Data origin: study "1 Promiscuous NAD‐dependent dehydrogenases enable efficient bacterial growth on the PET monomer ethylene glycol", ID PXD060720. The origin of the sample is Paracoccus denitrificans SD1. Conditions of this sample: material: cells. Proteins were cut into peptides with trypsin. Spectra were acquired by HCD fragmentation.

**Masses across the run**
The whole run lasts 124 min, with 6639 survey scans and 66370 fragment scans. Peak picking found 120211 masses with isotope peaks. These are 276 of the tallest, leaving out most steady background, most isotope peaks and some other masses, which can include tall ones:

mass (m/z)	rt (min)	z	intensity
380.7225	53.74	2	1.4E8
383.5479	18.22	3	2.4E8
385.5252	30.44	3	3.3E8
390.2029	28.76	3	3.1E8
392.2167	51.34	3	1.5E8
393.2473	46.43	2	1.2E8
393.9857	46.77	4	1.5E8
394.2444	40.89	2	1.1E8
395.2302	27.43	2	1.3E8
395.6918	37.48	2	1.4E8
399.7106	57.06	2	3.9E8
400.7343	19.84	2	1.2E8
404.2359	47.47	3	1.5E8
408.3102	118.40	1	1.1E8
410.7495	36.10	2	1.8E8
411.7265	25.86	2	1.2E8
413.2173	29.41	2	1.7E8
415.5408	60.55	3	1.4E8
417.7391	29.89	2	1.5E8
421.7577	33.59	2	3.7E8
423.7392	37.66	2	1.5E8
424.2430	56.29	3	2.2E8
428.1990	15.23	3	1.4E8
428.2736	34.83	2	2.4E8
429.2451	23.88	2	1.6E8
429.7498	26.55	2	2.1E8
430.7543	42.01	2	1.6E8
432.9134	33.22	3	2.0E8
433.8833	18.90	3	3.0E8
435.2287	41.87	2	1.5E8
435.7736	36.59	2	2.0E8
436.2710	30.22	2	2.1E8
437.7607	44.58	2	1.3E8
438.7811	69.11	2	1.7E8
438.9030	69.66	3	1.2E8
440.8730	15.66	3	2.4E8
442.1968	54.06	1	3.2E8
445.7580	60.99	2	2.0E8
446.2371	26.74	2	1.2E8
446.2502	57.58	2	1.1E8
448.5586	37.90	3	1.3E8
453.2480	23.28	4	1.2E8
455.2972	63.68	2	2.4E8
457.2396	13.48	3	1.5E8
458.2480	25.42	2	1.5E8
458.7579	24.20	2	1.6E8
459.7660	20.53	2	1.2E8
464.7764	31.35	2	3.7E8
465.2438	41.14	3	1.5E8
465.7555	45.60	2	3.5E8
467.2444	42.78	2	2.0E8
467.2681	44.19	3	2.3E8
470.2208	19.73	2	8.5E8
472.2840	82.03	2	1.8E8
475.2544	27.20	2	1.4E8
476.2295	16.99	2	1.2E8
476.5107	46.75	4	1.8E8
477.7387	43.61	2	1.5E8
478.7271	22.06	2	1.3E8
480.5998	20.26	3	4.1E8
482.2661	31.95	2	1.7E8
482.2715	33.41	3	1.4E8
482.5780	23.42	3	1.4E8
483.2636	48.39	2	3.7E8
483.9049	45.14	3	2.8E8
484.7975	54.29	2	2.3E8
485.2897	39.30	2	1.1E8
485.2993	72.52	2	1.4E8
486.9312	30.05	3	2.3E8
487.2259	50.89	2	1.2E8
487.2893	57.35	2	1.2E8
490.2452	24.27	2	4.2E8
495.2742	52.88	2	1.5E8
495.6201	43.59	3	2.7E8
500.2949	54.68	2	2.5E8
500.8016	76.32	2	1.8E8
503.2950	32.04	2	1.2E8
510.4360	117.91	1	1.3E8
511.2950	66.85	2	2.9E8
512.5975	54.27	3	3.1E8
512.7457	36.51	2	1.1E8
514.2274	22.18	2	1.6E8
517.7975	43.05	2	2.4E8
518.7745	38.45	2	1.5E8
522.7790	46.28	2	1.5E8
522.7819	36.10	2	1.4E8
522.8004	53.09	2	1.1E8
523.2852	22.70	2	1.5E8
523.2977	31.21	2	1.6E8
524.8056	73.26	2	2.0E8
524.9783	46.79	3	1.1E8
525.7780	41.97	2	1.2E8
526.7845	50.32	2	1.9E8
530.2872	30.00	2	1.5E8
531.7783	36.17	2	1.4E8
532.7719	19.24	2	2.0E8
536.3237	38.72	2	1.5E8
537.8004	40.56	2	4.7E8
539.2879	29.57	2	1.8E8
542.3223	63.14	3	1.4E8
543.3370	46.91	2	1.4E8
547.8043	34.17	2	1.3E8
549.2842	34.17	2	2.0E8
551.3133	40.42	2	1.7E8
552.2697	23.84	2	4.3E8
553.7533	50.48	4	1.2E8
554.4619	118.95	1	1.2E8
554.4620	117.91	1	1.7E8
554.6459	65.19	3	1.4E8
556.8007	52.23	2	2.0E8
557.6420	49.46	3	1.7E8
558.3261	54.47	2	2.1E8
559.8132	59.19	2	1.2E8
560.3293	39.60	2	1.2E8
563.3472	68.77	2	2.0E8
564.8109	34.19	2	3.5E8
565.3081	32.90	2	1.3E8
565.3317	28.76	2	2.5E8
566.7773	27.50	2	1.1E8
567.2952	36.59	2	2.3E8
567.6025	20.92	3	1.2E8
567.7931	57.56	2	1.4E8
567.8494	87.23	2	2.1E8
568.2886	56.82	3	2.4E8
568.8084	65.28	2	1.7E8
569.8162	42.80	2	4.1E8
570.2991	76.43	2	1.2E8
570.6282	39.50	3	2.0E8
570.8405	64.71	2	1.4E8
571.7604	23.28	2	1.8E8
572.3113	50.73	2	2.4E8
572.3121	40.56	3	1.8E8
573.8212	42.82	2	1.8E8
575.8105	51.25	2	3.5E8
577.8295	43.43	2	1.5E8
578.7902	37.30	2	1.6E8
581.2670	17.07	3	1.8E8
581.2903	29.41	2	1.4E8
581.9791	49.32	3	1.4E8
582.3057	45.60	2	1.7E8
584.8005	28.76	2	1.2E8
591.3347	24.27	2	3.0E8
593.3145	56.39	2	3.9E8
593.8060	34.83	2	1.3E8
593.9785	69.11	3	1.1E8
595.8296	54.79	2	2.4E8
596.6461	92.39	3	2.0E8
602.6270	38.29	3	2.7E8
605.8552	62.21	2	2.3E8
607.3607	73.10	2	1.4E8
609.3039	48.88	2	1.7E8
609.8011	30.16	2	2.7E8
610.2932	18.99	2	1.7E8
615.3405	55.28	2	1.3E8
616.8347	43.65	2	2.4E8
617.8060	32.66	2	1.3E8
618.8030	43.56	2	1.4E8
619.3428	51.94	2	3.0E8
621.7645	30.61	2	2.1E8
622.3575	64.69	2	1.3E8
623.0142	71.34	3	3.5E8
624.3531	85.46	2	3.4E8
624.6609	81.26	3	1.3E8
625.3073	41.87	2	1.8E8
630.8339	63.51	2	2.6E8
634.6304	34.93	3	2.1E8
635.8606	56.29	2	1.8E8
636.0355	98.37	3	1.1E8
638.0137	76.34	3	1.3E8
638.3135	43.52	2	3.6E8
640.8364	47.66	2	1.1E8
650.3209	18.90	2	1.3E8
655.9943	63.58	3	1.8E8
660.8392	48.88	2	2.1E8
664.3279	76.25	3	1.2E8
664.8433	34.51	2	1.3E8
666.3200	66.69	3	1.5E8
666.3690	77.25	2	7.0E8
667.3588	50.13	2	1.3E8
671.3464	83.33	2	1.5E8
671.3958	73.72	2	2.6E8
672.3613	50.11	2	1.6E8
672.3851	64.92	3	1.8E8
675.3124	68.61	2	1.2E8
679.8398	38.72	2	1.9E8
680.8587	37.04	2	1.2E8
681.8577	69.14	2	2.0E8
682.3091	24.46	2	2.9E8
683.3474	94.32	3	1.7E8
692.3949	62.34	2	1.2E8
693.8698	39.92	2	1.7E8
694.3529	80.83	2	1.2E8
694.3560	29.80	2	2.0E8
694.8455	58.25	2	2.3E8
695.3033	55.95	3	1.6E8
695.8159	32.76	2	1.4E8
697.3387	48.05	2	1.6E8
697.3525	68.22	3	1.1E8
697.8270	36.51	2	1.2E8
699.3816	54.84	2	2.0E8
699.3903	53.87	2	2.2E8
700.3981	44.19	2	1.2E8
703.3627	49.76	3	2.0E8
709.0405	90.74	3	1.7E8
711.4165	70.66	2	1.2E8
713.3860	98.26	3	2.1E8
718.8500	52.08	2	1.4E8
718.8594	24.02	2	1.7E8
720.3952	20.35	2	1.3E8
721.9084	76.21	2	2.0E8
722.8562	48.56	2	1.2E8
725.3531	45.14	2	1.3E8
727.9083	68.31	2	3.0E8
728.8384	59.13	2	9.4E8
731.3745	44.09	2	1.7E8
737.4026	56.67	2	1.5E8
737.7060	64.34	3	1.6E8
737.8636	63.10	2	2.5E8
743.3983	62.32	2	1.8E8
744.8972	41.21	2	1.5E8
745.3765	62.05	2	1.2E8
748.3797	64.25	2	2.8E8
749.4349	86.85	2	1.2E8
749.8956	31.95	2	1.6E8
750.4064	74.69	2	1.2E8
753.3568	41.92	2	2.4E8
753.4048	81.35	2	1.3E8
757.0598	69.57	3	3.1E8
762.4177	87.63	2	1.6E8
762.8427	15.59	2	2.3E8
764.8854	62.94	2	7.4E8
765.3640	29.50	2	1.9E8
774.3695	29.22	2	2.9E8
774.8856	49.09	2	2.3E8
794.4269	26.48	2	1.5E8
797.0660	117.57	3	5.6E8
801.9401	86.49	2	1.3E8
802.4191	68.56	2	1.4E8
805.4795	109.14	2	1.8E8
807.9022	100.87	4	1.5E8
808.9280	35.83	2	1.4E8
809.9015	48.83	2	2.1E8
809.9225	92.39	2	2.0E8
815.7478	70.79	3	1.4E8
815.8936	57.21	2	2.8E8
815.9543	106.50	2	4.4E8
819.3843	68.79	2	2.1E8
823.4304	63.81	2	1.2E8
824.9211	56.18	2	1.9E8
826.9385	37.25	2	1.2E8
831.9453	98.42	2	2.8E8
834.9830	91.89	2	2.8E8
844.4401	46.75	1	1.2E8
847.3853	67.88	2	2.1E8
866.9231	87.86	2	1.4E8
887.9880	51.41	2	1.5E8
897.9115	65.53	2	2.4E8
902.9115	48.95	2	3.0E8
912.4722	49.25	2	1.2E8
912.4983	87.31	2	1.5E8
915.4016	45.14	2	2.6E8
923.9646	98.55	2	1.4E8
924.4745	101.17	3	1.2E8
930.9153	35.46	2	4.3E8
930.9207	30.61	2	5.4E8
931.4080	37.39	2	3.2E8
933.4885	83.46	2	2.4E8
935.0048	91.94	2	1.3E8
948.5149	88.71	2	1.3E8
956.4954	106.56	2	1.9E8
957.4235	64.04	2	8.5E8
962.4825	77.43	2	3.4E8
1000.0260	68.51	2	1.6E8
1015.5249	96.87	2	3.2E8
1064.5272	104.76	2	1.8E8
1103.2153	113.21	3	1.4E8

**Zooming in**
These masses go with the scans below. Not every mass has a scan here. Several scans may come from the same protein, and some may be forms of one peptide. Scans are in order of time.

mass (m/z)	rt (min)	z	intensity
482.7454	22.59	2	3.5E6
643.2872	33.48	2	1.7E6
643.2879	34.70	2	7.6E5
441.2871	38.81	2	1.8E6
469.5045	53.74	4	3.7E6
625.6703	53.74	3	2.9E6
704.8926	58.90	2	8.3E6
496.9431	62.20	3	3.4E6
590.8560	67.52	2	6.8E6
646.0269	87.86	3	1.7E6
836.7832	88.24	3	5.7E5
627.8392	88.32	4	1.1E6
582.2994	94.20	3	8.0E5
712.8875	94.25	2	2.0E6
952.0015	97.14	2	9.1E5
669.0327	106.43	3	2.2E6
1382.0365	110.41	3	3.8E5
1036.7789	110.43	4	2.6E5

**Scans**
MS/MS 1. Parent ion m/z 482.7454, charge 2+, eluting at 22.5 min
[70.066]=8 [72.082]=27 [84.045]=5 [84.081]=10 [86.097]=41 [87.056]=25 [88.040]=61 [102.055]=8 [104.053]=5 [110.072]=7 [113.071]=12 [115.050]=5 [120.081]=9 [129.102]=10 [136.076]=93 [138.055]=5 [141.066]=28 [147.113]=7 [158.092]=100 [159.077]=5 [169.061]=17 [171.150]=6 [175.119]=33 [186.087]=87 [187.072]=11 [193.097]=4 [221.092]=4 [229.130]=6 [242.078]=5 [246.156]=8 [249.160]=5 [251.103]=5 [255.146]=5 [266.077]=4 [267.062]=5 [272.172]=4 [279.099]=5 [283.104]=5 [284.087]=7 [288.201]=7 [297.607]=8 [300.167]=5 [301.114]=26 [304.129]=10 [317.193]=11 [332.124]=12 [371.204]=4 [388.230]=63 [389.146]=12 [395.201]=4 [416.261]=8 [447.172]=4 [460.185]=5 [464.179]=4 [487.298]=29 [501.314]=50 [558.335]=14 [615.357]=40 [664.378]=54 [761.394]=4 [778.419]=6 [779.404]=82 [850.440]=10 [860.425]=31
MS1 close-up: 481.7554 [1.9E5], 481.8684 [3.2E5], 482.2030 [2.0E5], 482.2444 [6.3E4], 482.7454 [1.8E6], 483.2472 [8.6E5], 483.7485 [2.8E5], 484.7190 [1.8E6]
Ranked matches:
  NADYIAAAR (prob. 99%)
Ion assignments:
86.097 Imm-L/I
87.056 a1
88.040 Imm-D
136.076 Imm-Y
158.092 a2
159.077 AD-CO internal
169.061 b2-NH3
175.119 y1
186.087 b2
187.072 AD internal
229.130 y2-NH3
246.156 y2
251.103 DY-CO internal
279.099 DY internal
283.104 b3-H2O
284.087 b3-NH3
300.167 y3-NH3
301.114 b3
317.193 y3
371.204 y4-NH3
388.230 y4
464.179 b4
501.314 y5
664.378 y6
761.394 y7-H2O
779.404 y7
850.440 y8

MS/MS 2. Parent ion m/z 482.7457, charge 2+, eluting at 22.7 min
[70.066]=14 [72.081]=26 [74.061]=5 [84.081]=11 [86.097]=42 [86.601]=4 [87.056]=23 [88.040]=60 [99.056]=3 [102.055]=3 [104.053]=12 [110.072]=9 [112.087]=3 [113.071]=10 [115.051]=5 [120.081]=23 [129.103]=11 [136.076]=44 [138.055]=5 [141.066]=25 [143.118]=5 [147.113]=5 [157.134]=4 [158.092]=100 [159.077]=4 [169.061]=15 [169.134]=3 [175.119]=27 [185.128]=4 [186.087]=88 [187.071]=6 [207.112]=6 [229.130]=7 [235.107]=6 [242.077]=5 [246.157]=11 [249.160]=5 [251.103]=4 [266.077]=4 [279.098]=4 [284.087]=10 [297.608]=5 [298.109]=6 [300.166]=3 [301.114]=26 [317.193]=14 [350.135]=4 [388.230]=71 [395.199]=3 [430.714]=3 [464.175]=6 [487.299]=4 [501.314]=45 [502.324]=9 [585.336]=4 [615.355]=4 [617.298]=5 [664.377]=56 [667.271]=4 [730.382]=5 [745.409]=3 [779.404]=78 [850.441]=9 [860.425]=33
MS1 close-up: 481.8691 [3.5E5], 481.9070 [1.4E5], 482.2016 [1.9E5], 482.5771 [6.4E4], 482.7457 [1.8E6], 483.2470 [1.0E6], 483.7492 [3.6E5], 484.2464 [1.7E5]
Same precursor as scan 1 and at about the same time. Recurring here: scan 1's y1, y2, y3, y4, y5, y6, y7 and y8.
Ranked matches:
  NADYIAAAR (prob. 99%)
Ion assignments:
86.097 Imm-L/I
87.056 a1
88.040 Imm-D
112.087 Imm-R-NH3
136.076 Imm-Y
157.134 IA-CO internal
158.092 a2
159.077 AD-CO internal
169.061 b2-NH3
175.119 y1
185.128 IA internal
186.087 b2
187.071 AD internal
229.130 y2-NH3
246.157 y2
251.103 DY-CO internal
279.098 DY internal
284.087 b3-NH3
300.166 y3-NH3
301.114 b3
317.193 y3
350.135 ADY internal
388.230 y4
464.175 b4
501.314 y5
664.377 y6
779.404 y7
850.441 y8

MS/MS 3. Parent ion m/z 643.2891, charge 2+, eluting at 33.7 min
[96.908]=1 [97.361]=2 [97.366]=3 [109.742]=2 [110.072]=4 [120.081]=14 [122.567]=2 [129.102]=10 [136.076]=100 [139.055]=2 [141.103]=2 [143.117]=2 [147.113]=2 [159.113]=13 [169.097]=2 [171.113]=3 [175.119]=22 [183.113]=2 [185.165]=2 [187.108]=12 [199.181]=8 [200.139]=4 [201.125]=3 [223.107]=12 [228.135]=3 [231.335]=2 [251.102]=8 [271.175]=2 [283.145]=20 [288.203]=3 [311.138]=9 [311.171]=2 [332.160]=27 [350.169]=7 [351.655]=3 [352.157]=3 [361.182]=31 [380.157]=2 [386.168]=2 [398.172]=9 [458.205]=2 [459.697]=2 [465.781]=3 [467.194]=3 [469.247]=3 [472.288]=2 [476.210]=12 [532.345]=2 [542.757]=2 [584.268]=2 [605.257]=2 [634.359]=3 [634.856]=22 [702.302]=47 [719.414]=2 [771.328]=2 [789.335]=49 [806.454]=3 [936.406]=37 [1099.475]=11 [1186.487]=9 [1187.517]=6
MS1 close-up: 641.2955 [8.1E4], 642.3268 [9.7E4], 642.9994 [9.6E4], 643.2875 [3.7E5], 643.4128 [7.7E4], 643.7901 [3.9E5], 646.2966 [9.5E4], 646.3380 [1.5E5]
Ranked matches:
  VSYFSPEN(deam)GER (prob. 99%)
Ion assignments:
120.081 Imm-F
136.076 Imm-Y
159.113 a2
169.097 b2-H2O
175.119 y1
187.108 b2
223.107 SY-CO internal
251.102 SY internal
283.145 YF-CO internal
311.138 YF internal
332.160 b3-H2O
350.169 b3
351.655 y6++
361.182 y3
380.157 SYF-H2O internal
386.168 y7-H2O++
398.172 SYF internal
458.205 y4-H2O
459.697 y8-H2O++
476.210 y4
584.268 b5
605.257 y5
702.302 y6
771.328 y7-H2O
789.335 y7
936.406 y8
1099.475 y9
1186.487 y10

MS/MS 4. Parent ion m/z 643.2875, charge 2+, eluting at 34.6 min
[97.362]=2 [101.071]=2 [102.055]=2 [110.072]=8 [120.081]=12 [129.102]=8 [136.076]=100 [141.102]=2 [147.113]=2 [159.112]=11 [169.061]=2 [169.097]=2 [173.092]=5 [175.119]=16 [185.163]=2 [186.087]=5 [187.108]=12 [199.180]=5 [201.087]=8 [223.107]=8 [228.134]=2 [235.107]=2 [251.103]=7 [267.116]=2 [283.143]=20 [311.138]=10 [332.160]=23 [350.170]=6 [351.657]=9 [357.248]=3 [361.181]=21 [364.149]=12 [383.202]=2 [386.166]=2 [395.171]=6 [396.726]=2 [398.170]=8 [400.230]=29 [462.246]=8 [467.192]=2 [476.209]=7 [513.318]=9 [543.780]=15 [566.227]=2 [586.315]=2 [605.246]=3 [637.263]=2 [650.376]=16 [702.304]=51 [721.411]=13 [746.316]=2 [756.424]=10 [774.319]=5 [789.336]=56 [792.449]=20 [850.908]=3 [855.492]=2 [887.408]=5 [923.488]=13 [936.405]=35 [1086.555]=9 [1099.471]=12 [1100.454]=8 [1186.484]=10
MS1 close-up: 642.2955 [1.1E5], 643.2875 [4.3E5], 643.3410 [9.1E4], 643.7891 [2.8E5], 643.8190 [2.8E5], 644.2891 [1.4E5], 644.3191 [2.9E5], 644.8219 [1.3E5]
The same precursor as scan 3. The peaks in common include that scan's y4, y5, y6, y6++, y7, y8, y9 and y10.
Ranked matches:
  VSYFSPEN(deam)GER (prob. 99%)
Ion assignments:
102.055 Imm-E
120.081 Imm-F
136.076 Imm-Y
159.112 a2
169.097 b2-H2O
175.119 y1
187.108 b2
223.107 SY-CO internal
235.107 FS internal
251.103 SY internal
283.143 YF-CO internal
311.138 YF internal
332.160 b3-H2O
350.170 b3
351.657 y6++
361.181 y3
386.166 y7-H2O++
395.171 y7++
398.170 SYF internal
476.209 y4
605.246 y5
702.304 y6
789.336 y7
936.405 y8
1099.471 y9
1186.484 y10

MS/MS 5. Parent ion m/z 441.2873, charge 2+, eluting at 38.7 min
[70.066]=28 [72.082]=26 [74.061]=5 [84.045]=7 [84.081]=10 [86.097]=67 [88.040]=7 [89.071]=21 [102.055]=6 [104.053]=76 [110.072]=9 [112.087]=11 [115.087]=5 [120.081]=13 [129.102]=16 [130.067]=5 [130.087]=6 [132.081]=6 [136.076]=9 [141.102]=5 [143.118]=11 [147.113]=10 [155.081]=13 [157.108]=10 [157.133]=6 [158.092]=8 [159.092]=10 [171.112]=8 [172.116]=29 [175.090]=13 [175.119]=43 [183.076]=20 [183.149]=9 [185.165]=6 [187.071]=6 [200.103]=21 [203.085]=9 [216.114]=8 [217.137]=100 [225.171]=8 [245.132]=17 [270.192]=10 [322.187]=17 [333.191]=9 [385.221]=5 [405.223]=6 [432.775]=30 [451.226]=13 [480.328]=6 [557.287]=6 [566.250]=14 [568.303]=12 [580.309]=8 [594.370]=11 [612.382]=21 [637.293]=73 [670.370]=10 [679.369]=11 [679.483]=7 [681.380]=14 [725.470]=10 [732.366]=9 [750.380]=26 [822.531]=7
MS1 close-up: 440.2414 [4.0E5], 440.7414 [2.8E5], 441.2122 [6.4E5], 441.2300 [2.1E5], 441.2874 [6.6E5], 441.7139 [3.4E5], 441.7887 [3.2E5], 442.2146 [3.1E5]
Ranked matches:
  RLPLNLR (prob. 95%)
Ion assignments:
70.066 Imm-P
86.097 Imm-L/I
112.087 Imm-R-NH3
157.108 y1-H2O
158.092 y1-NH3
175.119 y1
270.192 b2
385.221 y3-NH3
432.775 prec-NH3++
480.328 b4
594.370 b5
612.382 y5
725.470 y6

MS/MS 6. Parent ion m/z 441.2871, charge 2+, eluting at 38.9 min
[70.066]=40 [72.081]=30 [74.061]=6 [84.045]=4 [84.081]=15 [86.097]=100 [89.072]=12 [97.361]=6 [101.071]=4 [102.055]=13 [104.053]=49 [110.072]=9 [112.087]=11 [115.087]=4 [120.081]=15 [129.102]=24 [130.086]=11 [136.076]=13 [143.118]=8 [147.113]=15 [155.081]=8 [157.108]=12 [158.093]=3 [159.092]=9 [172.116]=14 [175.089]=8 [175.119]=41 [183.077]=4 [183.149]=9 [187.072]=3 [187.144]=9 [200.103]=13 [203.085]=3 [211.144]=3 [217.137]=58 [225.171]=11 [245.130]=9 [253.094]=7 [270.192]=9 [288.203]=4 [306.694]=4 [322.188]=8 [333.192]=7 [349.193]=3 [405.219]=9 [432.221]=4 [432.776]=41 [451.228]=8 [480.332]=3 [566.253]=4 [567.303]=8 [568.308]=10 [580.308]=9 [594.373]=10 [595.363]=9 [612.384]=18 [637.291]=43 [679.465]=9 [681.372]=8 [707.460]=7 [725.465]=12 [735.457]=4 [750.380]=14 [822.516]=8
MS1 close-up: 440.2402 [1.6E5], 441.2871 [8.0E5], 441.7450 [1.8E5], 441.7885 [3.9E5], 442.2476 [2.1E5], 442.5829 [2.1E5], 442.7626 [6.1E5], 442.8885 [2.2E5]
The same precursor as scan 5 and at about the same time. Shared peaks include that scan's b2, b4, b5, y1, y5 and y6.
Ranked matches:
  RLPLNLR (prob. 95%)
Ion assignments:
70.066 Imm-P
86.097 Imm-L/I
112.087 Imm-R-NH3
157.108 y1-H2O
158.093 y1-NH3
175.119 y1
270.192 b2
288.203 y2
306.694 y5++
432.776 prec-NH3++
480.332 b4
594.373 b5
595.363 y5-NH3
612.384 y5
679.465 a6
707.460 b6
725.465 y6

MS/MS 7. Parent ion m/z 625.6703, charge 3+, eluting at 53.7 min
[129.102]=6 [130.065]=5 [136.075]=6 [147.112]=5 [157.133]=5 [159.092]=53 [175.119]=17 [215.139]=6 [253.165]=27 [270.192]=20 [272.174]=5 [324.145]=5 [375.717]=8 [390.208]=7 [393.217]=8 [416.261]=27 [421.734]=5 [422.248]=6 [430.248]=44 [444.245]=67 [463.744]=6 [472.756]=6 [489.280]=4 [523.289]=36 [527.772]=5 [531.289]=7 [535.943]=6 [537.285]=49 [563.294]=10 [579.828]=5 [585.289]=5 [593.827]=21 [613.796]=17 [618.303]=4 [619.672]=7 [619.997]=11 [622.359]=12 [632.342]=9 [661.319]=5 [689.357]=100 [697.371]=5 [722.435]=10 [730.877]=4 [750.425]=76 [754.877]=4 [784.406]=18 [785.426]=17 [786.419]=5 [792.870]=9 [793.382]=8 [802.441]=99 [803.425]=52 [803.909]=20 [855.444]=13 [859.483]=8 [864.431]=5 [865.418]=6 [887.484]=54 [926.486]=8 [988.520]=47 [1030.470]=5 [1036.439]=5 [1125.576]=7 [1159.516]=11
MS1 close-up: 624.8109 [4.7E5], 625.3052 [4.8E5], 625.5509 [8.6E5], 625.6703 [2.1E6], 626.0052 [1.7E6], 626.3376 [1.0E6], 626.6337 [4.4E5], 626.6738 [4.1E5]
Ranked matches:
  LRPPSAQHWLGTDALGR (prob. 99%)
Ion assignments:
159.092 Imm-W
175.119 y1
253.165 b2-NH3
270.192 b2
324.145 HW internal
375.717 b7++
416.261 y4
444.245 b8++
531.289 y5
535.943 y15+++
537.285 b9++
563.294 y10++
593.827 b10++
618.303 PPSAQH internal
619.672 prec-H2O+++
619.997 prec-NH3+++
632.342 y6
689.357 y7
722.435 a7
750.425 b7
754.877 y14++
802.441 y8
887.484 b8
988.520 y9
1125.576 y10

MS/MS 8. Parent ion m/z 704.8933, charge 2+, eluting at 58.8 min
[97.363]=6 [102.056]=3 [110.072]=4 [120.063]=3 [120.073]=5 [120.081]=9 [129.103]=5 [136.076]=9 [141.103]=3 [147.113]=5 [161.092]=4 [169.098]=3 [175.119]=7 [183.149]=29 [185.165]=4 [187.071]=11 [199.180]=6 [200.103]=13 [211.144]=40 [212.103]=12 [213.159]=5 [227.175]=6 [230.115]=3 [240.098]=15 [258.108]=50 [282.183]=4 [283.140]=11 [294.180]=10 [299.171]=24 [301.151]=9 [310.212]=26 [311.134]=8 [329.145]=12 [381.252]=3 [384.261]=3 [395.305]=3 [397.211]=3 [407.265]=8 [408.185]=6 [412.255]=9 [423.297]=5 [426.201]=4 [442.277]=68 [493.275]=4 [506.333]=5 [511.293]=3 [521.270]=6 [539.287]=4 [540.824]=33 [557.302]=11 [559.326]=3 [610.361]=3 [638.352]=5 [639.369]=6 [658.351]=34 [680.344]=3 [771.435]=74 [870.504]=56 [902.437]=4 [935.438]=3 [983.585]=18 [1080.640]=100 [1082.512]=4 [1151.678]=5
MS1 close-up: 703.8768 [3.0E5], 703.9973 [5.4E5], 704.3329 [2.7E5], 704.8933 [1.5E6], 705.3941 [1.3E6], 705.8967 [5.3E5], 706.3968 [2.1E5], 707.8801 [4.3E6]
Ranked matches:
  EGAAPLVITDPVAR (prob. 99%)
Ion assignments:
102.056 a1
141.103 AP-CO internal
169.098 AP internal
175.119 y1
183.149 PL-CO internal
185.165 LV-CO internal
187.071 b2
200.103 GAA internal
211.144 PL internal
213.159 LV internal
230.115 a3
240.098 b3-H2O
258.108 b3
282.183 APL internal
301.151 a4
310.212 PLV internal
311.134 b4-H2O
329.145 b4
381.252 APLV internal
408.185 b5-H2O
423.297 PLVI internal
426.201 b5
442.277 y4
521.270 b6-H2O
539.287 b6
540.824 y10++
557.302 y5
638.352 b7
639.369 PLVITD internal
658.351 y6
771.435 y7
870.504 y8
983.585 y9
1080.640 y10
1151.678 y11

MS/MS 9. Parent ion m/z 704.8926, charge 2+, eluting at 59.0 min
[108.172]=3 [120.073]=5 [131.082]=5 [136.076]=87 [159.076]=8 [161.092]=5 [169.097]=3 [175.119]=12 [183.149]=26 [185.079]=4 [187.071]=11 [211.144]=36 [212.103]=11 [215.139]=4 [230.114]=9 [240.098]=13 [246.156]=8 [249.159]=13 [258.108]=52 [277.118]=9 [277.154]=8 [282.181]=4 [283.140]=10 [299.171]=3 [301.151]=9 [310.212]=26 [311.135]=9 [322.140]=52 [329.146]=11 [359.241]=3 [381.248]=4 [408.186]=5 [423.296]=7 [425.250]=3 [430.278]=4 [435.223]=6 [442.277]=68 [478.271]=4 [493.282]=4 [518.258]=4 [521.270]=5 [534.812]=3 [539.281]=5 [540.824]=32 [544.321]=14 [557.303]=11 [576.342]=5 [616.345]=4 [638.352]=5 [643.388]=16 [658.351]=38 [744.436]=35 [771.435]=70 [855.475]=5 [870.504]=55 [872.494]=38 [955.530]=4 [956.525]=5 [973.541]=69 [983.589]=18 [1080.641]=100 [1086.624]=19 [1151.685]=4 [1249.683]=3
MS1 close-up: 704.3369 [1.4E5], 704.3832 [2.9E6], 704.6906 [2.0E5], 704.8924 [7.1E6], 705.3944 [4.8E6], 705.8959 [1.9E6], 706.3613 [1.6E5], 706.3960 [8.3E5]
Same precursor as scan 8 and at about the same time. The peaks in common include that scan's y5, y6, y7, y8, y9, y10, y10++ and y11.
Ranked matches:
  EGAAPLVITDPVAR (prob. 99%)
Ion assignments:
159.076 a2
169.097 AP internal
175.119 y1
183.149 PL-CO internal
187.071 b2
211.144 PL internal
215.139 IT internal
230.114 a3
240.098 b3-H2O
246.156 y2
258.108 b3
282.181 APL internal
301.151 a4
310.212 PLV internal
311.135 b4-H2O
329.146 b4
381.248 APLV internal
408.186 b5-H2O
423.296 PLVI internal
425.250 y4-NH3
442.277 y4
521.270 b6-H2O
539.281 b6
540.824 y10++
557.303 y5
576.342 y11++
638.352 b7
658.351 y6
771.435 y7
870.504 y8
983.589 y9
1080.641 y10
1151.685 y11

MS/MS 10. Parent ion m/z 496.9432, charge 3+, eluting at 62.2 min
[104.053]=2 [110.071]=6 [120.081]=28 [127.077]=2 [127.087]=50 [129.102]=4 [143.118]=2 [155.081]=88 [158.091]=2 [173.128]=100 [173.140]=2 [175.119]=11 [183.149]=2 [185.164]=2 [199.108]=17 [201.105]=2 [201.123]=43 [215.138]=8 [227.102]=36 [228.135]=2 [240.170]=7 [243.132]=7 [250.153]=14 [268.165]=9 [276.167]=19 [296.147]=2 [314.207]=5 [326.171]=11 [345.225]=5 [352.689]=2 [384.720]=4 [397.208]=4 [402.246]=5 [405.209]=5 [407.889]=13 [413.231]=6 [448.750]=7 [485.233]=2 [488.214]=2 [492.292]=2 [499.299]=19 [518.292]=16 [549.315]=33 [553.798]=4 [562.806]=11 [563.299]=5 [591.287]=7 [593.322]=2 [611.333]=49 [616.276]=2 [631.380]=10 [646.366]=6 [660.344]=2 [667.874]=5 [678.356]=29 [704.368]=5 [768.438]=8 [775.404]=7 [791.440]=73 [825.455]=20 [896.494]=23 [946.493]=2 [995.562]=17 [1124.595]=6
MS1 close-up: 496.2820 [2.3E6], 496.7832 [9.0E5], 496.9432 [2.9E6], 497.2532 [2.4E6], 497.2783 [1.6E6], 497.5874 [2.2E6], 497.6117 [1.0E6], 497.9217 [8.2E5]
Ranked matches:
  GPLPEVAGHILETR (prob. 99%)
Ion assignments:
110.071 Imm-H
127.087 a2
155.081 b2
158.091 y1-NH3
175.119 y1
199.108 PE-CO internal
215.138 LE-CO internal
227.102 PE internal
240.170 a3
243.132 LE internal
250.153 b3-H2O
268.165 b3
276.167 y2
326.171 PEV internal
384.720 y6++
397.208 PEVA internal
405.209 y3
407.889 y11+++
413.231 y7++
448.750 y8++
518.292 y4
553.798 y10-H2O++
562.806 y10++
591.287 PEVAGH internal
611.333 y11++
631.380 y5
667.874 y12++
768.438 y6
825.455 y7
896.494 y8
995.562 y9
1124.595 y10
Probable second peptide in the scan: VQAGEMVEFPGGIR, charge 3, m/z 497.25; its peaks: b2 228.135, y3 345.225, y4 402.246, b5 485.233, y5 499.299, b6 616.276, y6 646.366, y7 775.404

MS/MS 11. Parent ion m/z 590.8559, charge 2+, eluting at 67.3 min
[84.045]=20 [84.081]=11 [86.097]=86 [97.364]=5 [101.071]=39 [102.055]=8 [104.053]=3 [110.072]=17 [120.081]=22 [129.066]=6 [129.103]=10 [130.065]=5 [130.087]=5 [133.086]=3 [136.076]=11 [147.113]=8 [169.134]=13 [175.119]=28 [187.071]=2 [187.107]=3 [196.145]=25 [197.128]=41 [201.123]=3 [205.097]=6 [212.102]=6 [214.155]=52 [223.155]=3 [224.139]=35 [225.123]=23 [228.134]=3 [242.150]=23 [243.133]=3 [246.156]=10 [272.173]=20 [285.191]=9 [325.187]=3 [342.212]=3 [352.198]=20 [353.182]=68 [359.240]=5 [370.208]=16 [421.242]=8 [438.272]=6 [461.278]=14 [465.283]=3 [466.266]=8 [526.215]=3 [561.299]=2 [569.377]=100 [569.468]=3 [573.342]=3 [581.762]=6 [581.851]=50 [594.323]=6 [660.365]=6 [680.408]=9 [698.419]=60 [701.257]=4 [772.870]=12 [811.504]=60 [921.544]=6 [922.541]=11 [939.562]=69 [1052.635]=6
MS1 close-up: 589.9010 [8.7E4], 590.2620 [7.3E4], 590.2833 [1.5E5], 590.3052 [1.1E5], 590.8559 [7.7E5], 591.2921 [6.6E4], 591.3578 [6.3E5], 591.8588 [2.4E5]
Ranked matches:
  QLQIEPLLAR (prob. 99%)
Ion assignments:
84.045 Imm-E-H2O
86.097 Imm-L/I
101.071 a1
102.055 Imm-E
175.119 y1
214.155 a2
224.139 b2-H2O
225.123 b2-NH3
242.150 b2
243.133 IE internal
246.156 y2
285.191 y5++
342.212 a3
352.198 b3-H2O
353.182 b3-NH3
359.240 y3
370.208 b3
461.278 y8-H2O++
465.283 b4-H2O
466.266 b4-NH3
569.377 y5
581.851 prec-H2O++
594.323 b5-H2O
680.408 y6-H2O
698.419 y6
811.504 y7
921.544 y8-H2O
922.541 y8-NH3
939.562 y8

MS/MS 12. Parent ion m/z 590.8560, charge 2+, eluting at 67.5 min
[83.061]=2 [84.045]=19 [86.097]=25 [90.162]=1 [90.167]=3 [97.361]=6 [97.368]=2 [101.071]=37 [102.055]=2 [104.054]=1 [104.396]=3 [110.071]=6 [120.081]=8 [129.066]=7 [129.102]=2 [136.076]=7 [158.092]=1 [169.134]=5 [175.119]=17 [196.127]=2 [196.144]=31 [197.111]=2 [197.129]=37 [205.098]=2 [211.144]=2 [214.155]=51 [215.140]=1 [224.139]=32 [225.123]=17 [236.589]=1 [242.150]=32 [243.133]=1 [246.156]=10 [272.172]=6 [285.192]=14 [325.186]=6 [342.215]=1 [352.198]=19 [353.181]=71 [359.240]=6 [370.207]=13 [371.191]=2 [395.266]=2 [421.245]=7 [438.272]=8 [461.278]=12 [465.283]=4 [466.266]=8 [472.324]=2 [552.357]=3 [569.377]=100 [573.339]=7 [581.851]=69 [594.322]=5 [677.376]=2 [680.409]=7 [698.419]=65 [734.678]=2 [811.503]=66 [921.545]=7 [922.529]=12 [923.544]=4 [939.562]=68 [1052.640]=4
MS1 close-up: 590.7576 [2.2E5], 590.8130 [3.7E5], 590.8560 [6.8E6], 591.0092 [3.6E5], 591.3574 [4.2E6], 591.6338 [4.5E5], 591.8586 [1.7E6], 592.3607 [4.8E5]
The same precursor as scan 11 and at about the same time. Shared peaks include that scan's y1, y2, y3, y5, y5++, y6, y7 and y8.
Ranked matches:
  QLQIEPLLAR (prob. 99%)
Ion assignments:
84.045 Imm-E-H2O
86.097 Imm-L/I
101.071 a1
102.055 Imm-E
158.092 y1-NH3
175.119 y1
211.144 PL internal
214.155 a2
215.140 IE-CO internal
224.139 b2-H2O
225.123 b2-NH3
242.150 b2
243.133 IE internal
246.156 y2
285.192 y5++
342.215 a3
352.198 b3-H2O
353.181 b3-NH3
359.240 y3
370.207 b3
371.191 QIE internal
395.266 PLLA internal
461.278 y8-H2O++
465.283 b4-H2O
466.266 b4-NH3
472.324 y4
569.377 y5
581.851 prec-H2O++
594.322 b5-H2O
680.409 y6-H2O
698.419 y6
811.503 y7
921.545 y8-H2O
922.529 y8-NH3
939.562 y8
1052.640 y9

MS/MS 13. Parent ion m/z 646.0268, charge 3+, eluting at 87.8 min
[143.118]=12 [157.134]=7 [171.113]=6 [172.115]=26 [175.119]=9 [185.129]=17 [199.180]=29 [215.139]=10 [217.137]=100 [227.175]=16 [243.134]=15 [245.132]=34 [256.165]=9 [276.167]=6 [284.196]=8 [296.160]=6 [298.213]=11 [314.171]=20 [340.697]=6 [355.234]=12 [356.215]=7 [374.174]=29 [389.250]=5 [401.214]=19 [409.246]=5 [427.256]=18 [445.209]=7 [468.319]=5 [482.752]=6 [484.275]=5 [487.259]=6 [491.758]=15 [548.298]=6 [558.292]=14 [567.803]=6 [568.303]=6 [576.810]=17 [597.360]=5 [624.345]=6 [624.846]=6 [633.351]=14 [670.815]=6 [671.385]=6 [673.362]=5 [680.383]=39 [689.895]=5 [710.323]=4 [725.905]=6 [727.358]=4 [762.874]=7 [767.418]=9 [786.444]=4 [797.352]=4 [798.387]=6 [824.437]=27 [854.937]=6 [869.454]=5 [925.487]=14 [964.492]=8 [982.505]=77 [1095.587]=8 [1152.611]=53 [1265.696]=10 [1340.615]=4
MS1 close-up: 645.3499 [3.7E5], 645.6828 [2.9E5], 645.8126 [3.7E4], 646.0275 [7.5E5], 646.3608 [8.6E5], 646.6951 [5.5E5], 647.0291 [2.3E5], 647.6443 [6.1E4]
Ranked matches:
  MIELALIGIGTGSPGHLTR (prob. 99%)
Ion assignments:
143.118 IG-CO internal
157.134 LA-CO internal
171.113 IG internal
175.119 y1
185.129 LA internal
199.180 LI-CO internal
215.139 LT internal
217.137 a2
227.175 LI internal
243.134 IE internal
245.132 b2
276.167 y2
284.196 LIG internal
296.160 ELA-H2O internal
298.213 LAL internal
314.171 ELA internal
340.697 y6++
355.234 ALIG internal
374.174 b3
389.250 y3
427.256 IELA internal
482.752 y10-H2O++
487.259 b4
491.758 y10++
548.298 y11++
558.292 b5
567.803 y12-H2O++
568.303 y12-H2O++ M+1
576.810 y12++
624.345 y13-H2O++
624.846 y13-H2O++ M+1
633.351 y13++
671.385 b6
680.383 y6
689.895 y14++
767.418 y7
824.437 y8
925.487 y9
964.492 y10-H2O
982.505 y10
1095.587 y11
1152.611 y12
1265.696 y13

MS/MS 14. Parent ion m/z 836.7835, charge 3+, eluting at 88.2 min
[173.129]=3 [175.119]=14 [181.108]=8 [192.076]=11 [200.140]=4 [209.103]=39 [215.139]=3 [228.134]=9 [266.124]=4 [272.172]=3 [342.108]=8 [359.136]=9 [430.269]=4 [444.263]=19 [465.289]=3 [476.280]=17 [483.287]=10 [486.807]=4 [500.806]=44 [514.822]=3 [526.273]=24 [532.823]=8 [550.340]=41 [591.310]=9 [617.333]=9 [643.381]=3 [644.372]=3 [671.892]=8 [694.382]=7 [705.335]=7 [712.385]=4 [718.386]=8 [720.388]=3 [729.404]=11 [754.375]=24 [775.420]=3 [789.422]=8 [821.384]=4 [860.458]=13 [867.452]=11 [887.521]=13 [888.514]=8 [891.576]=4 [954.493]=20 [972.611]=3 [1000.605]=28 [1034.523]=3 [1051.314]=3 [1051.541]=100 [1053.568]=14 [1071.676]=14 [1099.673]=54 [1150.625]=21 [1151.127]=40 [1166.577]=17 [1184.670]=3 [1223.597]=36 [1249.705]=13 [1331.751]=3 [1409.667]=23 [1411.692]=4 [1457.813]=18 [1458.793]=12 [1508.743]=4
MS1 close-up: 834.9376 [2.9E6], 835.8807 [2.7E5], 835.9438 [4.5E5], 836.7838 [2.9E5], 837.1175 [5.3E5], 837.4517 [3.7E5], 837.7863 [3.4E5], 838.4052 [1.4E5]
Ranked matches:
  AHGAIRPALLVWGDPSLYDSTLR (prob. 99%)
Ion assignments:
175.119 y1
181.108 a2
209.103 b2
215.139 TL internal
266.124 b3
359.136 WGD internal
444.263 b9++
476.280 y4
500.806 b10++
526.273 y9++
550.340 b11++
591.310 y5
643.381 b12++
671.892 b13++
705.335 y12++
729.404 b14++
754.375 y6
867.452 y7
887.521 b9
954.493 y8
972.611 a10
1000.605 b10
1034.523 y9-NH3
1051.541 y9
1071.676 a11
1099.673 b11
1150.625 y21++
1151.127 y21++ M+1
1166.577 y10
1223.597 y11
1409.667 y12
1457.813 b14
1508.743 y13

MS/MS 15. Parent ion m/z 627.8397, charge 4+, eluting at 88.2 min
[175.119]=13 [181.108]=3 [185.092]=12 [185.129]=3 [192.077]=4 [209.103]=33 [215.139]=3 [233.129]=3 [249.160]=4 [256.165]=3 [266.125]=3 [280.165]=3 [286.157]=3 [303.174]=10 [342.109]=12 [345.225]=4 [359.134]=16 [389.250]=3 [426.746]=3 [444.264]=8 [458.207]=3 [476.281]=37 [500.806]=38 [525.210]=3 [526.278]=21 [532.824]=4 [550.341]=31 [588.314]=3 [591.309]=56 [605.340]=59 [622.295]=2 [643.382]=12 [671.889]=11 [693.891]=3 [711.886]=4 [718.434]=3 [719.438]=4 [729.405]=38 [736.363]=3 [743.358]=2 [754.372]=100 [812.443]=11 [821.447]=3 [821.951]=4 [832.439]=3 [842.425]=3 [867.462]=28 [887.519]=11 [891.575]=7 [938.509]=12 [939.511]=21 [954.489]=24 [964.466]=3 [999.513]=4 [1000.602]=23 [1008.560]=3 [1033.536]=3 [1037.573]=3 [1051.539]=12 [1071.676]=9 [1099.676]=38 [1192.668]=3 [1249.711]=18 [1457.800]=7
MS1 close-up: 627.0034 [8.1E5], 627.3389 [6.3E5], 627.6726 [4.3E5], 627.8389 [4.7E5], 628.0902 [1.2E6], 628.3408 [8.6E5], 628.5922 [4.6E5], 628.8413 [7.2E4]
The same neutral mass as scan 14, in a different charge state and at about the same time. Recurring here: scan 14's y1, y4, y5, y6, y7, y8, y9 and y9++.
Ranked matches:
  AHGAIRPALLVWGDPSLYDSTLR (prob. 99%)
Ion assignments:
175.119 y1
181.108 a2
185.092 PS internal
185.129 AI internal
209.103 b2
215.139 TL internal
266.125 b3
286.157 VW internal
359.134 WGD internal
389.250 y3
444.264 b9++
476.281 y4
500.806 b10++
526.278 y9++
550.341 b11++
591.309 y5
643.382 b12++
671.889 b13++
729.405 b14++
736.363 y6-H2O
754.372 y6
812.443 b16-H2O++
821.447 b16++
821.951 b16++ M+1
867.462 y7
887.519 b9
954.489 y8
1000.602 b10
1033.536 y9-H2O
1051.539 y9
1071.676 a11
1099.676 b11
1457.800 b14
Probable second peptide in the scan: AALAEATDVVGYIPYVAR, charge 3, m/z 627.00; its peaks: b3 256.165, y3 345.225, y5 605.340, b8 743.358, b9 842.425, y8 938.509, y9 1037.573

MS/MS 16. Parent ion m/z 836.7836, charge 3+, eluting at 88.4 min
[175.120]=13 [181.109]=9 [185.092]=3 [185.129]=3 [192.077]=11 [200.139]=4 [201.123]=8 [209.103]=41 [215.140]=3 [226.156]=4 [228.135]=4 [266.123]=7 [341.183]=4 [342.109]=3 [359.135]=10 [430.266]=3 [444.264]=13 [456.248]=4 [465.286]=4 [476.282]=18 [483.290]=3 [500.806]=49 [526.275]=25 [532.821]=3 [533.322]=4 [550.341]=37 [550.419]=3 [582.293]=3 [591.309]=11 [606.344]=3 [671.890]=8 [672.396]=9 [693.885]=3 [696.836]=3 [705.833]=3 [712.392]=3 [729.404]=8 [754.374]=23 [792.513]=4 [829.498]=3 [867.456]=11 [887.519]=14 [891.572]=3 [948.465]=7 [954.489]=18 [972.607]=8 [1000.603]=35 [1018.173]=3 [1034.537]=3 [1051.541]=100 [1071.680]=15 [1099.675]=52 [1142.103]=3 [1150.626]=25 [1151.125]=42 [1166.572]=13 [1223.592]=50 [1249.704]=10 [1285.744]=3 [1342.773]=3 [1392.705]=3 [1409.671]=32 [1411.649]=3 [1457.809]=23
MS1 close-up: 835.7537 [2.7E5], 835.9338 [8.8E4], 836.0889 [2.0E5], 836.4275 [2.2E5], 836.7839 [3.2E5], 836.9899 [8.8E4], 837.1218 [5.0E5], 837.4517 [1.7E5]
The same precursor as scan 14 and at about the same time. Recurring here: that scan's y7, y8, y9, y9++, y10, y11, y12 and y21++.
Ranked matches:
  AHGAIRPALLVWGDPSLYDSTLR (prob. 99%)
Ion assignments:
175.120 y1
181.109 a2
185.092 PS internal
185.129 AI internal
201.123 SL internal
209.103 b2
215.140 TL internal
266.123 b3
359.135 WGD internal
444.264 b9++
476.282 y4
500.806 b10++
526.275 y9++
550.341 b11++
591.309 y5
606.344 b6
671.890 b13++
672.396 b13++ M+1
729.404 b14++
754.374 y6
867.456 y7
887.519 b9
954.489 y8
972.607 a10
1000.603 b10
1051.541 y9
1071.680 a11
1099.675 b11
1142.103 y21-NH3++
1150.626 y21++
1151.125 y21++ M+1
1166.572 y10
1223.592 y11
1285.744 b12
1342.773 b13
1409.671 y12
1457.809 b14

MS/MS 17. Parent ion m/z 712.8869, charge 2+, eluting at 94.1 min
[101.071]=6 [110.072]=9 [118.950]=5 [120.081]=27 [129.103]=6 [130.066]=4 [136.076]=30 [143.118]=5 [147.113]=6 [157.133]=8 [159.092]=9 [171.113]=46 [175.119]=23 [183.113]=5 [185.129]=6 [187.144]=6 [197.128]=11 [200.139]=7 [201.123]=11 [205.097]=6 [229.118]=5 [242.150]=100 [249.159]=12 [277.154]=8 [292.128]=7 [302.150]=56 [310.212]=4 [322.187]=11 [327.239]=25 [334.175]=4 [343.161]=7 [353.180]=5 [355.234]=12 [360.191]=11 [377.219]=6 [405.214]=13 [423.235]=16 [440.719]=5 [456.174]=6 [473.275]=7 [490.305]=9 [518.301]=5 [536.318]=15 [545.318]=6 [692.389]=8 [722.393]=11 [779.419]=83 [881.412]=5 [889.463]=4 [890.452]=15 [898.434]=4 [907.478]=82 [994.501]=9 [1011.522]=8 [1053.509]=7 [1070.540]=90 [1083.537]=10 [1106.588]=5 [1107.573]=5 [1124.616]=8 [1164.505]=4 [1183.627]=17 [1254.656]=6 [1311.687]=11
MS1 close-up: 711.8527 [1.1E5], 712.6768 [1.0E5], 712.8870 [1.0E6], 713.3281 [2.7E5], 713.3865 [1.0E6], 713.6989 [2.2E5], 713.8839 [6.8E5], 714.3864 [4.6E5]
Ranked matches:
  LGALYQGWLTFR (prob. 99%)
Ion assignments:
101.071 Imm-Q
120.081 Imm-F
136.076 Imm-Y
143.118 a2
157.133 AL-CO internal
159.092 Imm-W
171.113 b2
175.119 y1
185.129 AL internal
242.150 b3
249.159 LY-CO internal
277.154 LY internal
292.128 YQ internal
322.187 y2
327.239 a4
355.234 b4
405.214 LYQ internal
423.235 y3
490.305 a5
518.301 b5
536.318 y4
722.393 y5
779.419 y6
889.463 b8
890.452 y7-NH3
907.478 y7
1053.509 y8-NH3
1070.540 y8
1183.627 y9
1254.656 y10
1311.687 y11

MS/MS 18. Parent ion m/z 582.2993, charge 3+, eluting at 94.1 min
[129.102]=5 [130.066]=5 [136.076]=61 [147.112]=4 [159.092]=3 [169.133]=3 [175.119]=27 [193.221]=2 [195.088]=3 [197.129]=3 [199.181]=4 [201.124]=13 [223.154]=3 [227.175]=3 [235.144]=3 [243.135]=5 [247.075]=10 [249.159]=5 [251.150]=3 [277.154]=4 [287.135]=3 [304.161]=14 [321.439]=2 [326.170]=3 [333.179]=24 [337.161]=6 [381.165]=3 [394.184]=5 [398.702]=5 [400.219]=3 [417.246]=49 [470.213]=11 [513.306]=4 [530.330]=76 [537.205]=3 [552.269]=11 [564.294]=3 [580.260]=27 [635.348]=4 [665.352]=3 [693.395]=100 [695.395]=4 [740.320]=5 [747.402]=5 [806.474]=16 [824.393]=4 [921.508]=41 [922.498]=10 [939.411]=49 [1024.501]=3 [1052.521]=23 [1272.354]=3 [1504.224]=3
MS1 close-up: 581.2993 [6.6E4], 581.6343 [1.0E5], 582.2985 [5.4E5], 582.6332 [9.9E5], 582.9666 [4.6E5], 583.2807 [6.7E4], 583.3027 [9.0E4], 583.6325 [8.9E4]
Ranked matches:
  AQHGWIMDIYLLER (prob. 99%)
Ion assignments:
136.076 Imm-Y
159.092 Imm-W
175.119 y1
195.088 HG internal
199.181 LL-CO internal
227.175 LL internal
243.135 LE internal
247.075 MD internal
249.159 IY-CO internal
277.154 IY internal
287.135 y2-NH3
304.161 y2
337.161 b3
381.165 HGW internal
394.184 b4
400.219 y3-NH3
417.246 y3
470.213 b8++
513.306 y4-NH3
530.330 y4
552.269 a5
580.260 b5
693.395 y5
806.474 y6
824.393 b7
921.508 y7
939.411 b8

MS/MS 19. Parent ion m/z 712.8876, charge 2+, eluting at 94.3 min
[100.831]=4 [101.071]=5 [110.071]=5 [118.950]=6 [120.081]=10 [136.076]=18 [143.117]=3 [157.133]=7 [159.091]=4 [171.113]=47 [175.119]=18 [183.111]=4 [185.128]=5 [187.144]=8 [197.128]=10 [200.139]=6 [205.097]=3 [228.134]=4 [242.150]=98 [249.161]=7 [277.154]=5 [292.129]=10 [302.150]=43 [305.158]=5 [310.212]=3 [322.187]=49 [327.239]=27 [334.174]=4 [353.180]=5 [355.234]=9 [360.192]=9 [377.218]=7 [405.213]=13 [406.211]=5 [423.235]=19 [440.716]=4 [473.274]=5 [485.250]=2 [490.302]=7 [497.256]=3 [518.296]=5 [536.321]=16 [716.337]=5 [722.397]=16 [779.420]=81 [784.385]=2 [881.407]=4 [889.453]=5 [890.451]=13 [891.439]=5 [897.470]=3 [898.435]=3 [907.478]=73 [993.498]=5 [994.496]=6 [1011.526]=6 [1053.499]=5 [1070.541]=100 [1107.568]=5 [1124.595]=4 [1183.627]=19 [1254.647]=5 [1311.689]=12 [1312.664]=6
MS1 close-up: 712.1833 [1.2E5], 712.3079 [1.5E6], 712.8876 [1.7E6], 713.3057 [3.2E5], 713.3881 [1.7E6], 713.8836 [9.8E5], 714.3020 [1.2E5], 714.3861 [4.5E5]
The same precursor as scan 17 and at about the same time. The peaks in common include scan 17's y3, y4, y5, y6, y7, y8, y9 and y11.
Ranked matches:
  LGALYQGWLTFR (prob. 99%)
Ion assignments:
101.071 Imm-Q
120.081 Imm-F
136.076 Imm-Y
143.117 a2
157.133 AL-CO internal
159.091 Imm-W
171.113 b2
175.119 y1
185.128 AL internal
242.150 b3
249.161 LY-CO internal
277.154 LY internal
292.129 YQ internal
305.158 y2-NH3
322.187 y2
327.239 a4
355.234 b4
405.213 LYQ internal
406.211 y3-NH3
423.235 y3
485.250 QGWL internal
490.302 a5
518.296 b5
536.321 y4
722.397 y5
779.420 y6
889.453 b8
890.451 y7-NH3
907.478 y7
1070.541 y8
1183.627 y9
1311.689 y11

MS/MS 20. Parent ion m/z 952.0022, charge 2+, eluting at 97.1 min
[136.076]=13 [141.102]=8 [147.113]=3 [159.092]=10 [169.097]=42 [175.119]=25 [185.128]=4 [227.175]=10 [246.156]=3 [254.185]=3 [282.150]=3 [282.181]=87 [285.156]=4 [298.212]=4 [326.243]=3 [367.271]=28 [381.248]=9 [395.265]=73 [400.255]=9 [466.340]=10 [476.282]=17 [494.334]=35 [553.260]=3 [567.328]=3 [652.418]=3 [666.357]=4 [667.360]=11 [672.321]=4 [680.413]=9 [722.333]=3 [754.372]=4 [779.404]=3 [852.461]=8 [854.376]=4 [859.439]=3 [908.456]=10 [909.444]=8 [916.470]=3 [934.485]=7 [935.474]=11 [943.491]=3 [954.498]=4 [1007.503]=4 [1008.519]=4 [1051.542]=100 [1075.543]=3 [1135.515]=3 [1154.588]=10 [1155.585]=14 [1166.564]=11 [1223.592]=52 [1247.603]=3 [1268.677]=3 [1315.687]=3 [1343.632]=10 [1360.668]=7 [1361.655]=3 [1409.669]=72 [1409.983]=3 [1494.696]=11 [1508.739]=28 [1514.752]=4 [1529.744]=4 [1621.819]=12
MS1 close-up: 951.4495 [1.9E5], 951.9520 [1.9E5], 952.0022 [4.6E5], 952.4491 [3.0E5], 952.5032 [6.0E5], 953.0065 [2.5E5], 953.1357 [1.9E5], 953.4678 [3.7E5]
Against scan 14, the neutral mass is about 605.34 Da lighter. Recurring here: that scan's y1, y4, y6, y9, y10, y11, y12 and y13. Moved by the same mass: that scan's b9 to 282.181 (b3 here), b10 to 395.265 (b4 here), b11 to 494.334 (b5 here), b14 to 852.461 (b8 here).
Ranked matches:
  PALLVWGDPSLYDSTLR (prob. 99%)
Ion assignments:
136.076 Imm-Y
141.102 a2
159.092 Imm-W
169.097 b2
175.119 y1
185.128 AL internal
227.175 LL internal
254.185 a3
282.181 b3
298.212 ALL internal
326.243 LLV internal
367.271 a4
395.265 b4
466.340 a5
476.282 y4
494.334 b5
652.418 a6
680.413 b6
754.372 y6
852.461 b8
859.439 y15-NH3++
943.491 prec-NH3++
1051.542 y9
1166.564 y10
1223.592 y11
1409.669 y12
1508.739 y13
1514.752 b14
1621.819 y14

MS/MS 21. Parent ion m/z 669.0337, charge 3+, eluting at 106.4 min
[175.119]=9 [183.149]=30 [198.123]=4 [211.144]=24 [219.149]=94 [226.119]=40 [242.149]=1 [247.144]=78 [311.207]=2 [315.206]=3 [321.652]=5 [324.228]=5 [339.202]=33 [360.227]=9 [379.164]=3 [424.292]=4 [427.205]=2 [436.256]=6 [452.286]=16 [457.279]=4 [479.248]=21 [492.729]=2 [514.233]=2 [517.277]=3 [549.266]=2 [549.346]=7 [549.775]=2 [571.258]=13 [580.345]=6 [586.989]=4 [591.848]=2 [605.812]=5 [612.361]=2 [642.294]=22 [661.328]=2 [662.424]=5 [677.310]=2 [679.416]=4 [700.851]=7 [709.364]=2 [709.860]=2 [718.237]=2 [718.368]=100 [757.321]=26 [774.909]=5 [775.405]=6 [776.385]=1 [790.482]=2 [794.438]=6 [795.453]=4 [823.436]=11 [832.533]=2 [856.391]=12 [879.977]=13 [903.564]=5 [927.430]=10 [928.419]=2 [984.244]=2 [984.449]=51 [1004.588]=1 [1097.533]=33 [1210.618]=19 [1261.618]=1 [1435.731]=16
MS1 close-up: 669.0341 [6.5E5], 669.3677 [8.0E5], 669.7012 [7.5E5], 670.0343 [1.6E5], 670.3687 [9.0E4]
Ranked matches:
  FVLPIPQILGAVDAGSHDR (prob. 99%)
Ion assignments:
175.119 y1
183.149 LP-CO internal
198.123 PQ-CO internal
211.144 LP internal
219.149 a2
226.119 PQ internal
242.149 QI internal
247.144 b2
321.652 y6++
324.228 LPI internal
339.202 IPQ internal
360.227 b3
379.164 y7++
427.205 y3
436.256 PIPQ internal
452.286 IPQI internal
457.279 b4
492.729 y10++
514.233 y4
549.266 y11++
571.258 y5
580.345 PQILGA internal
586.989 y17+++
605.812 y12++
642.294 y6
661.328 y13-NH3++
662.424 PIPQIL internal
709.364 y14-H2O++
709.860 y14-NH3++
718.368 y14++
757.321 y7
774.909 y15++
775.405 y15++ M+1
823.436 y16++
856.391 y8
879.977 y17++
927.430 y9
984.449 y10
1097.533 y11
1210.618 y12
1435.731 y14

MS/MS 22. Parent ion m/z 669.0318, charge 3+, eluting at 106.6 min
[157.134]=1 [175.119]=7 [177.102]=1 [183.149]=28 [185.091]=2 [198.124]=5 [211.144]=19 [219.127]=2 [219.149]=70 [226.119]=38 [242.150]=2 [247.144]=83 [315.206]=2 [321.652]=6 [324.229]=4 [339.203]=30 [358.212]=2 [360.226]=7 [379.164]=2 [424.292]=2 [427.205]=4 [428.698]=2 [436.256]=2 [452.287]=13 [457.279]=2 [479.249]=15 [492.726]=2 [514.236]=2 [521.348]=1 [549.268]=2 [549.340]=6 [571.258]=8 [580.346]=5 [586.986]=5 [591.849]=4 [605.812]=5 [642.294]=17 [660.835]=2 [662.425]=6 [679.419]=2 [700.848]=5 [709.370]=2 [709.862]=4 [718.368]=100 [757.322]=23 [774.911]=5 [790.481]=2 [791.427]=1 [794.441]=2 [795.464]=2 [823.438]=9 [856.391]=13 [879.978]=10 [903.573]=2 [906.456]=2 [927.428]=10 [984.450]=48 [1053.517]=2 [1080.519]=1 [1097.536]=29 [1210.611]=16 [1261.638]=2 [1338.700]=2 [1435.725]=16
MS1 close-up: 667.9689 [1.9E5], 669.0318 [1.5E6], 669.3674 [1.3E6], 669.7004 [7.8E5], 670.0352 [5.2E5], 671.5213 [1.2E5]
Same precursor as scan 21 and at about the same time. The peaks in common include scan 21's y12, y12++, y14, y14++, y15++, y16++, y17++ and y17+++.
Ranked matches:
  FVLPIPQILGAVDAGSHDR (prob. 99%)
Ion assignments:
175.119 y1
183.149 LP-CO internal
198.124 PQ-CO internal
211.144 LP internal
219.149 a2
226.119 PQ internal
242.150 QI internal
247.144 b2
321.652 y6++
324.229 LPI internal
339.203 IPQ internal
360.226 b3
379.164 y7++
427.205 y3
428.698 y8++
436.256 PIPQ internal
452.287 IPQI internal
457.279 b4
492.726 y10++
514.236 y4
549.268 y11++
549.340 PIPQI internal
571.258 y5
580.346 PQILGA internal
586.986 y17+++
605.812 y12++
642.294 y6
660.835 y13-H2O++
662.425 PIPQIL internal
709.370 y14-H2O++
709.862 y14-NH3++
718.368 y14++
757.322 y7
774.911 y15++
823.438 y16++
856.391 y8
879.978 y17++
927.428 y9
984.450 y10
1097.536 y11
1210.611 y12
1435.725 y14

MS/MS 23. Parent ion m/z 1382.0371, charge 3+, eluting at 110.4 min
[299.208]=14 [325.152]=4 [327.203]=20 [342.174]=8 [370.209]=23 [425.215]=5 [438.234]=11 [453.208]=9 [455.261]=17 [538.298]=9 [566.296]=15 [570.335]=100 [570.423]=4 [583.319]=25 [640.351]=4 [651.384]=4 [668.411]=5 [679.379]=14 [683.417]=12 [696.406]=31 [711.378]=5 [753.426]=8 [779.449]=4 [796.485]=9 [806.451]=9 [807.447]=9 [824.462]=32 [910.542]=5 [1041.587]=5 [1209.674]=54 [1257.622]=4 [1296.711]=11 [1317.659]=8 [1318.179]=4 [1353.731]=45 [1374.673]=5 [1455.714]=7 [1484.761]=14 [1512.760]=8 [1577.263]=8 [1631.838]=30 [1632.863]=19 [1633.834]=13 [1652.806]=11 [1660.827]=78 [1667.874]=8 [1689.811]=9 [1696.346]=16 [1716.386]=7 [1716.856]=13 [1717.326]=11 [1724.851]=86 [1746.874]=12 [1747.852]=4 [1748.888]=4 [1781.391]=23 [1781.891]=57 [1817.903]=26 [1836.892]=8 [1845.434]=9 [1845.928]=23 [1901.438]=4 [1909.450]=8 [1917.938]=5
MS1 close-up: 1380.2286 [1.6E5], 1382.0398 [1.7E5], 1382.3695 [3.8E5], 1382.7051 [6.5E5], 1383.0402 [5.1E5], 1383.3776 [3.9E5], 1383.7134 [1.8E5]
Ranked matches:
  GGVIQQIGAPAEIYNRPANMFVADFMGSPAMNLIPAQVR (prob. 99%)
Ion assignments:
299.208 a4
327.203 b4
370.209 IQQ internal
438.234 b5-NH3
455.261 b5
566.296 b6-NH3
570.335 y5
583.319 b6
640.351 y12-NH3++
668.411 a7
679.379 b7-NH3
683.417 y6
696.406 b7
753.426 b8
806.451 b9-H2O
824.462 b9
910.542 y8
1041.587 y9
1209.674 y11
1296.711 y12
1353.731 y13
1455.714 y26++
1484.761 y14
1631.838 y15
1660.827 y30++
1667.874 b16
1696.346 y31++
1724.851 y32++
1746.874 y16
1781.391 y33++
1781.891 y33++ M+1
1817.903 y17
1845.434 y34++
1845.928 y34++ M+1
1909.450 y35++

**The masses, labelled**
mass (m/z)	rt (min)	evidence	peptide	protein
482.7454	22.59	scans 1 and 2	NADYIAAAR	Binding-protein-dependent transport systems inner membrane component (A1B1G1)
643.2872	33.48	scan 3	VSYFSPEN(deam)GER	Carbohydrate ABC transporter ATP-binding protein, CUT1 family (A1B7I4)
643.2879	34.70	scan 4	VSYFSPEN(deam)GER	Carbohydrate ABC transporter ATP-binding protein, CUT1 family (A1B7I4)
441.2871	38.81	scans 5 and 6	RLPLNLR	Precorrin-6A synthase [deacetylating] (A1B535)
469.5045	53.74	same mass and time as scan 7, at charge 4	LRPPSAQHWLGTDALGR	Binding-protein-dependent transport systems inner membrane component (A1B1G1)
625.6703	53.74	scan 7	LRPPSAQHWLGTDALGR	Binding-protein-dependent transport systems inner membrane component (A1B1G1)
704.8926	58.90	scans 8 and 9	EGAAPLVITDPVAR	Carbohydrate ABC transporter ATP-binding protein, CUT1 family (A1B7I4)
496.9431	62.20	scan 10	GPLPEVAGHILETR	Precorrin-6A synthase [deacetylating] (A1B535)
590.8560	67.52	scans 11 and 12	QLQIEPLLAR	Carbohydrate ABC transporter ATP-binding protein, CUT1 family (A1B7I4)
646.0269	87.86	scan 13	MIELALIGIGTGSPGHLTR	Precorrin-6A synthase [deacetylating] (A1B535)
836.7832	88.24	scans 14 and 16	AHGAIRPALLVWGDPSLYDSTLR	Precorrin-6A synthase [deacetylating] (A1B535)
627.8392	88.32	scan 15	AHGAIRPALLVWGDPSLYDSTLR	Precorrin-6A synthase [deacetylating] (A1B535)
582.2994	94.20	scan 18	AQHGWIMDIYLLER	Precorrin-6A synthase [deacetylating] (A1B535)
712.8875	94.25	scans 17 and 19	LGALYQGWLTFR	Binding-protein-dependent transport systems inner membrane component (A1B1G1)
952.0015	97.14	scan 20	PALLVWGDPSLYDSTLR	Precorrin-6A synthase [deacetylating] (A1B535)
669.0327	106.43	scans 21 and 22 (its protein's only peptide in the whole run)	FVLPIPQILGAVDAGSHDR	Gluconate transporter (A1B671) (rests on one peptide)
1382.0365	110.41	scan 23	GGVIQQIGAPAEIYNRPANMFVADFMGSPAMNLIPAQVR	Carbohydrate ABC transporter ATP-binding protein, CUT1 family (A1B7I4)
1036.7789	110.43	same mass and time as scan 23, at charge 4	GGVIQQIGAPAEIYNRPANMFVADFMGSPAMNLIPAQVR	Carbohydrate ABC transporter ATP-binding protein, CUT1 family (A1B7I4)

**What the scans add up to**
- Scans 1, 2, 7, 17 and 19: 3 peptides of Binding-protein-dependent transport systems inner membrane component (Pden_1250, A1B1G1). These scans cover residues 22-33, 72-88 and 189-197 of its 301 residues.
- Scans 3, 4, 8, 9, 11, 12 and 23: 4 peptides of Carbohydrate ABC transporter ATP-binding protein, CUT1 family (Pden_3407, A1B7I4). These scans cover residues 120-129, 209-247, 260-273 and 356-366 of its 368 residues.
- Scans 5, 6, 10, 13, 14, 15, 16, 18 and 20: 6 peptides of Precorrin-6A synthase [deacetylating] (Pden_2542, A1B535). These scans cover residues 1-19, 96-118, 126-132, 214-227 and 232-245 of its 249 residues.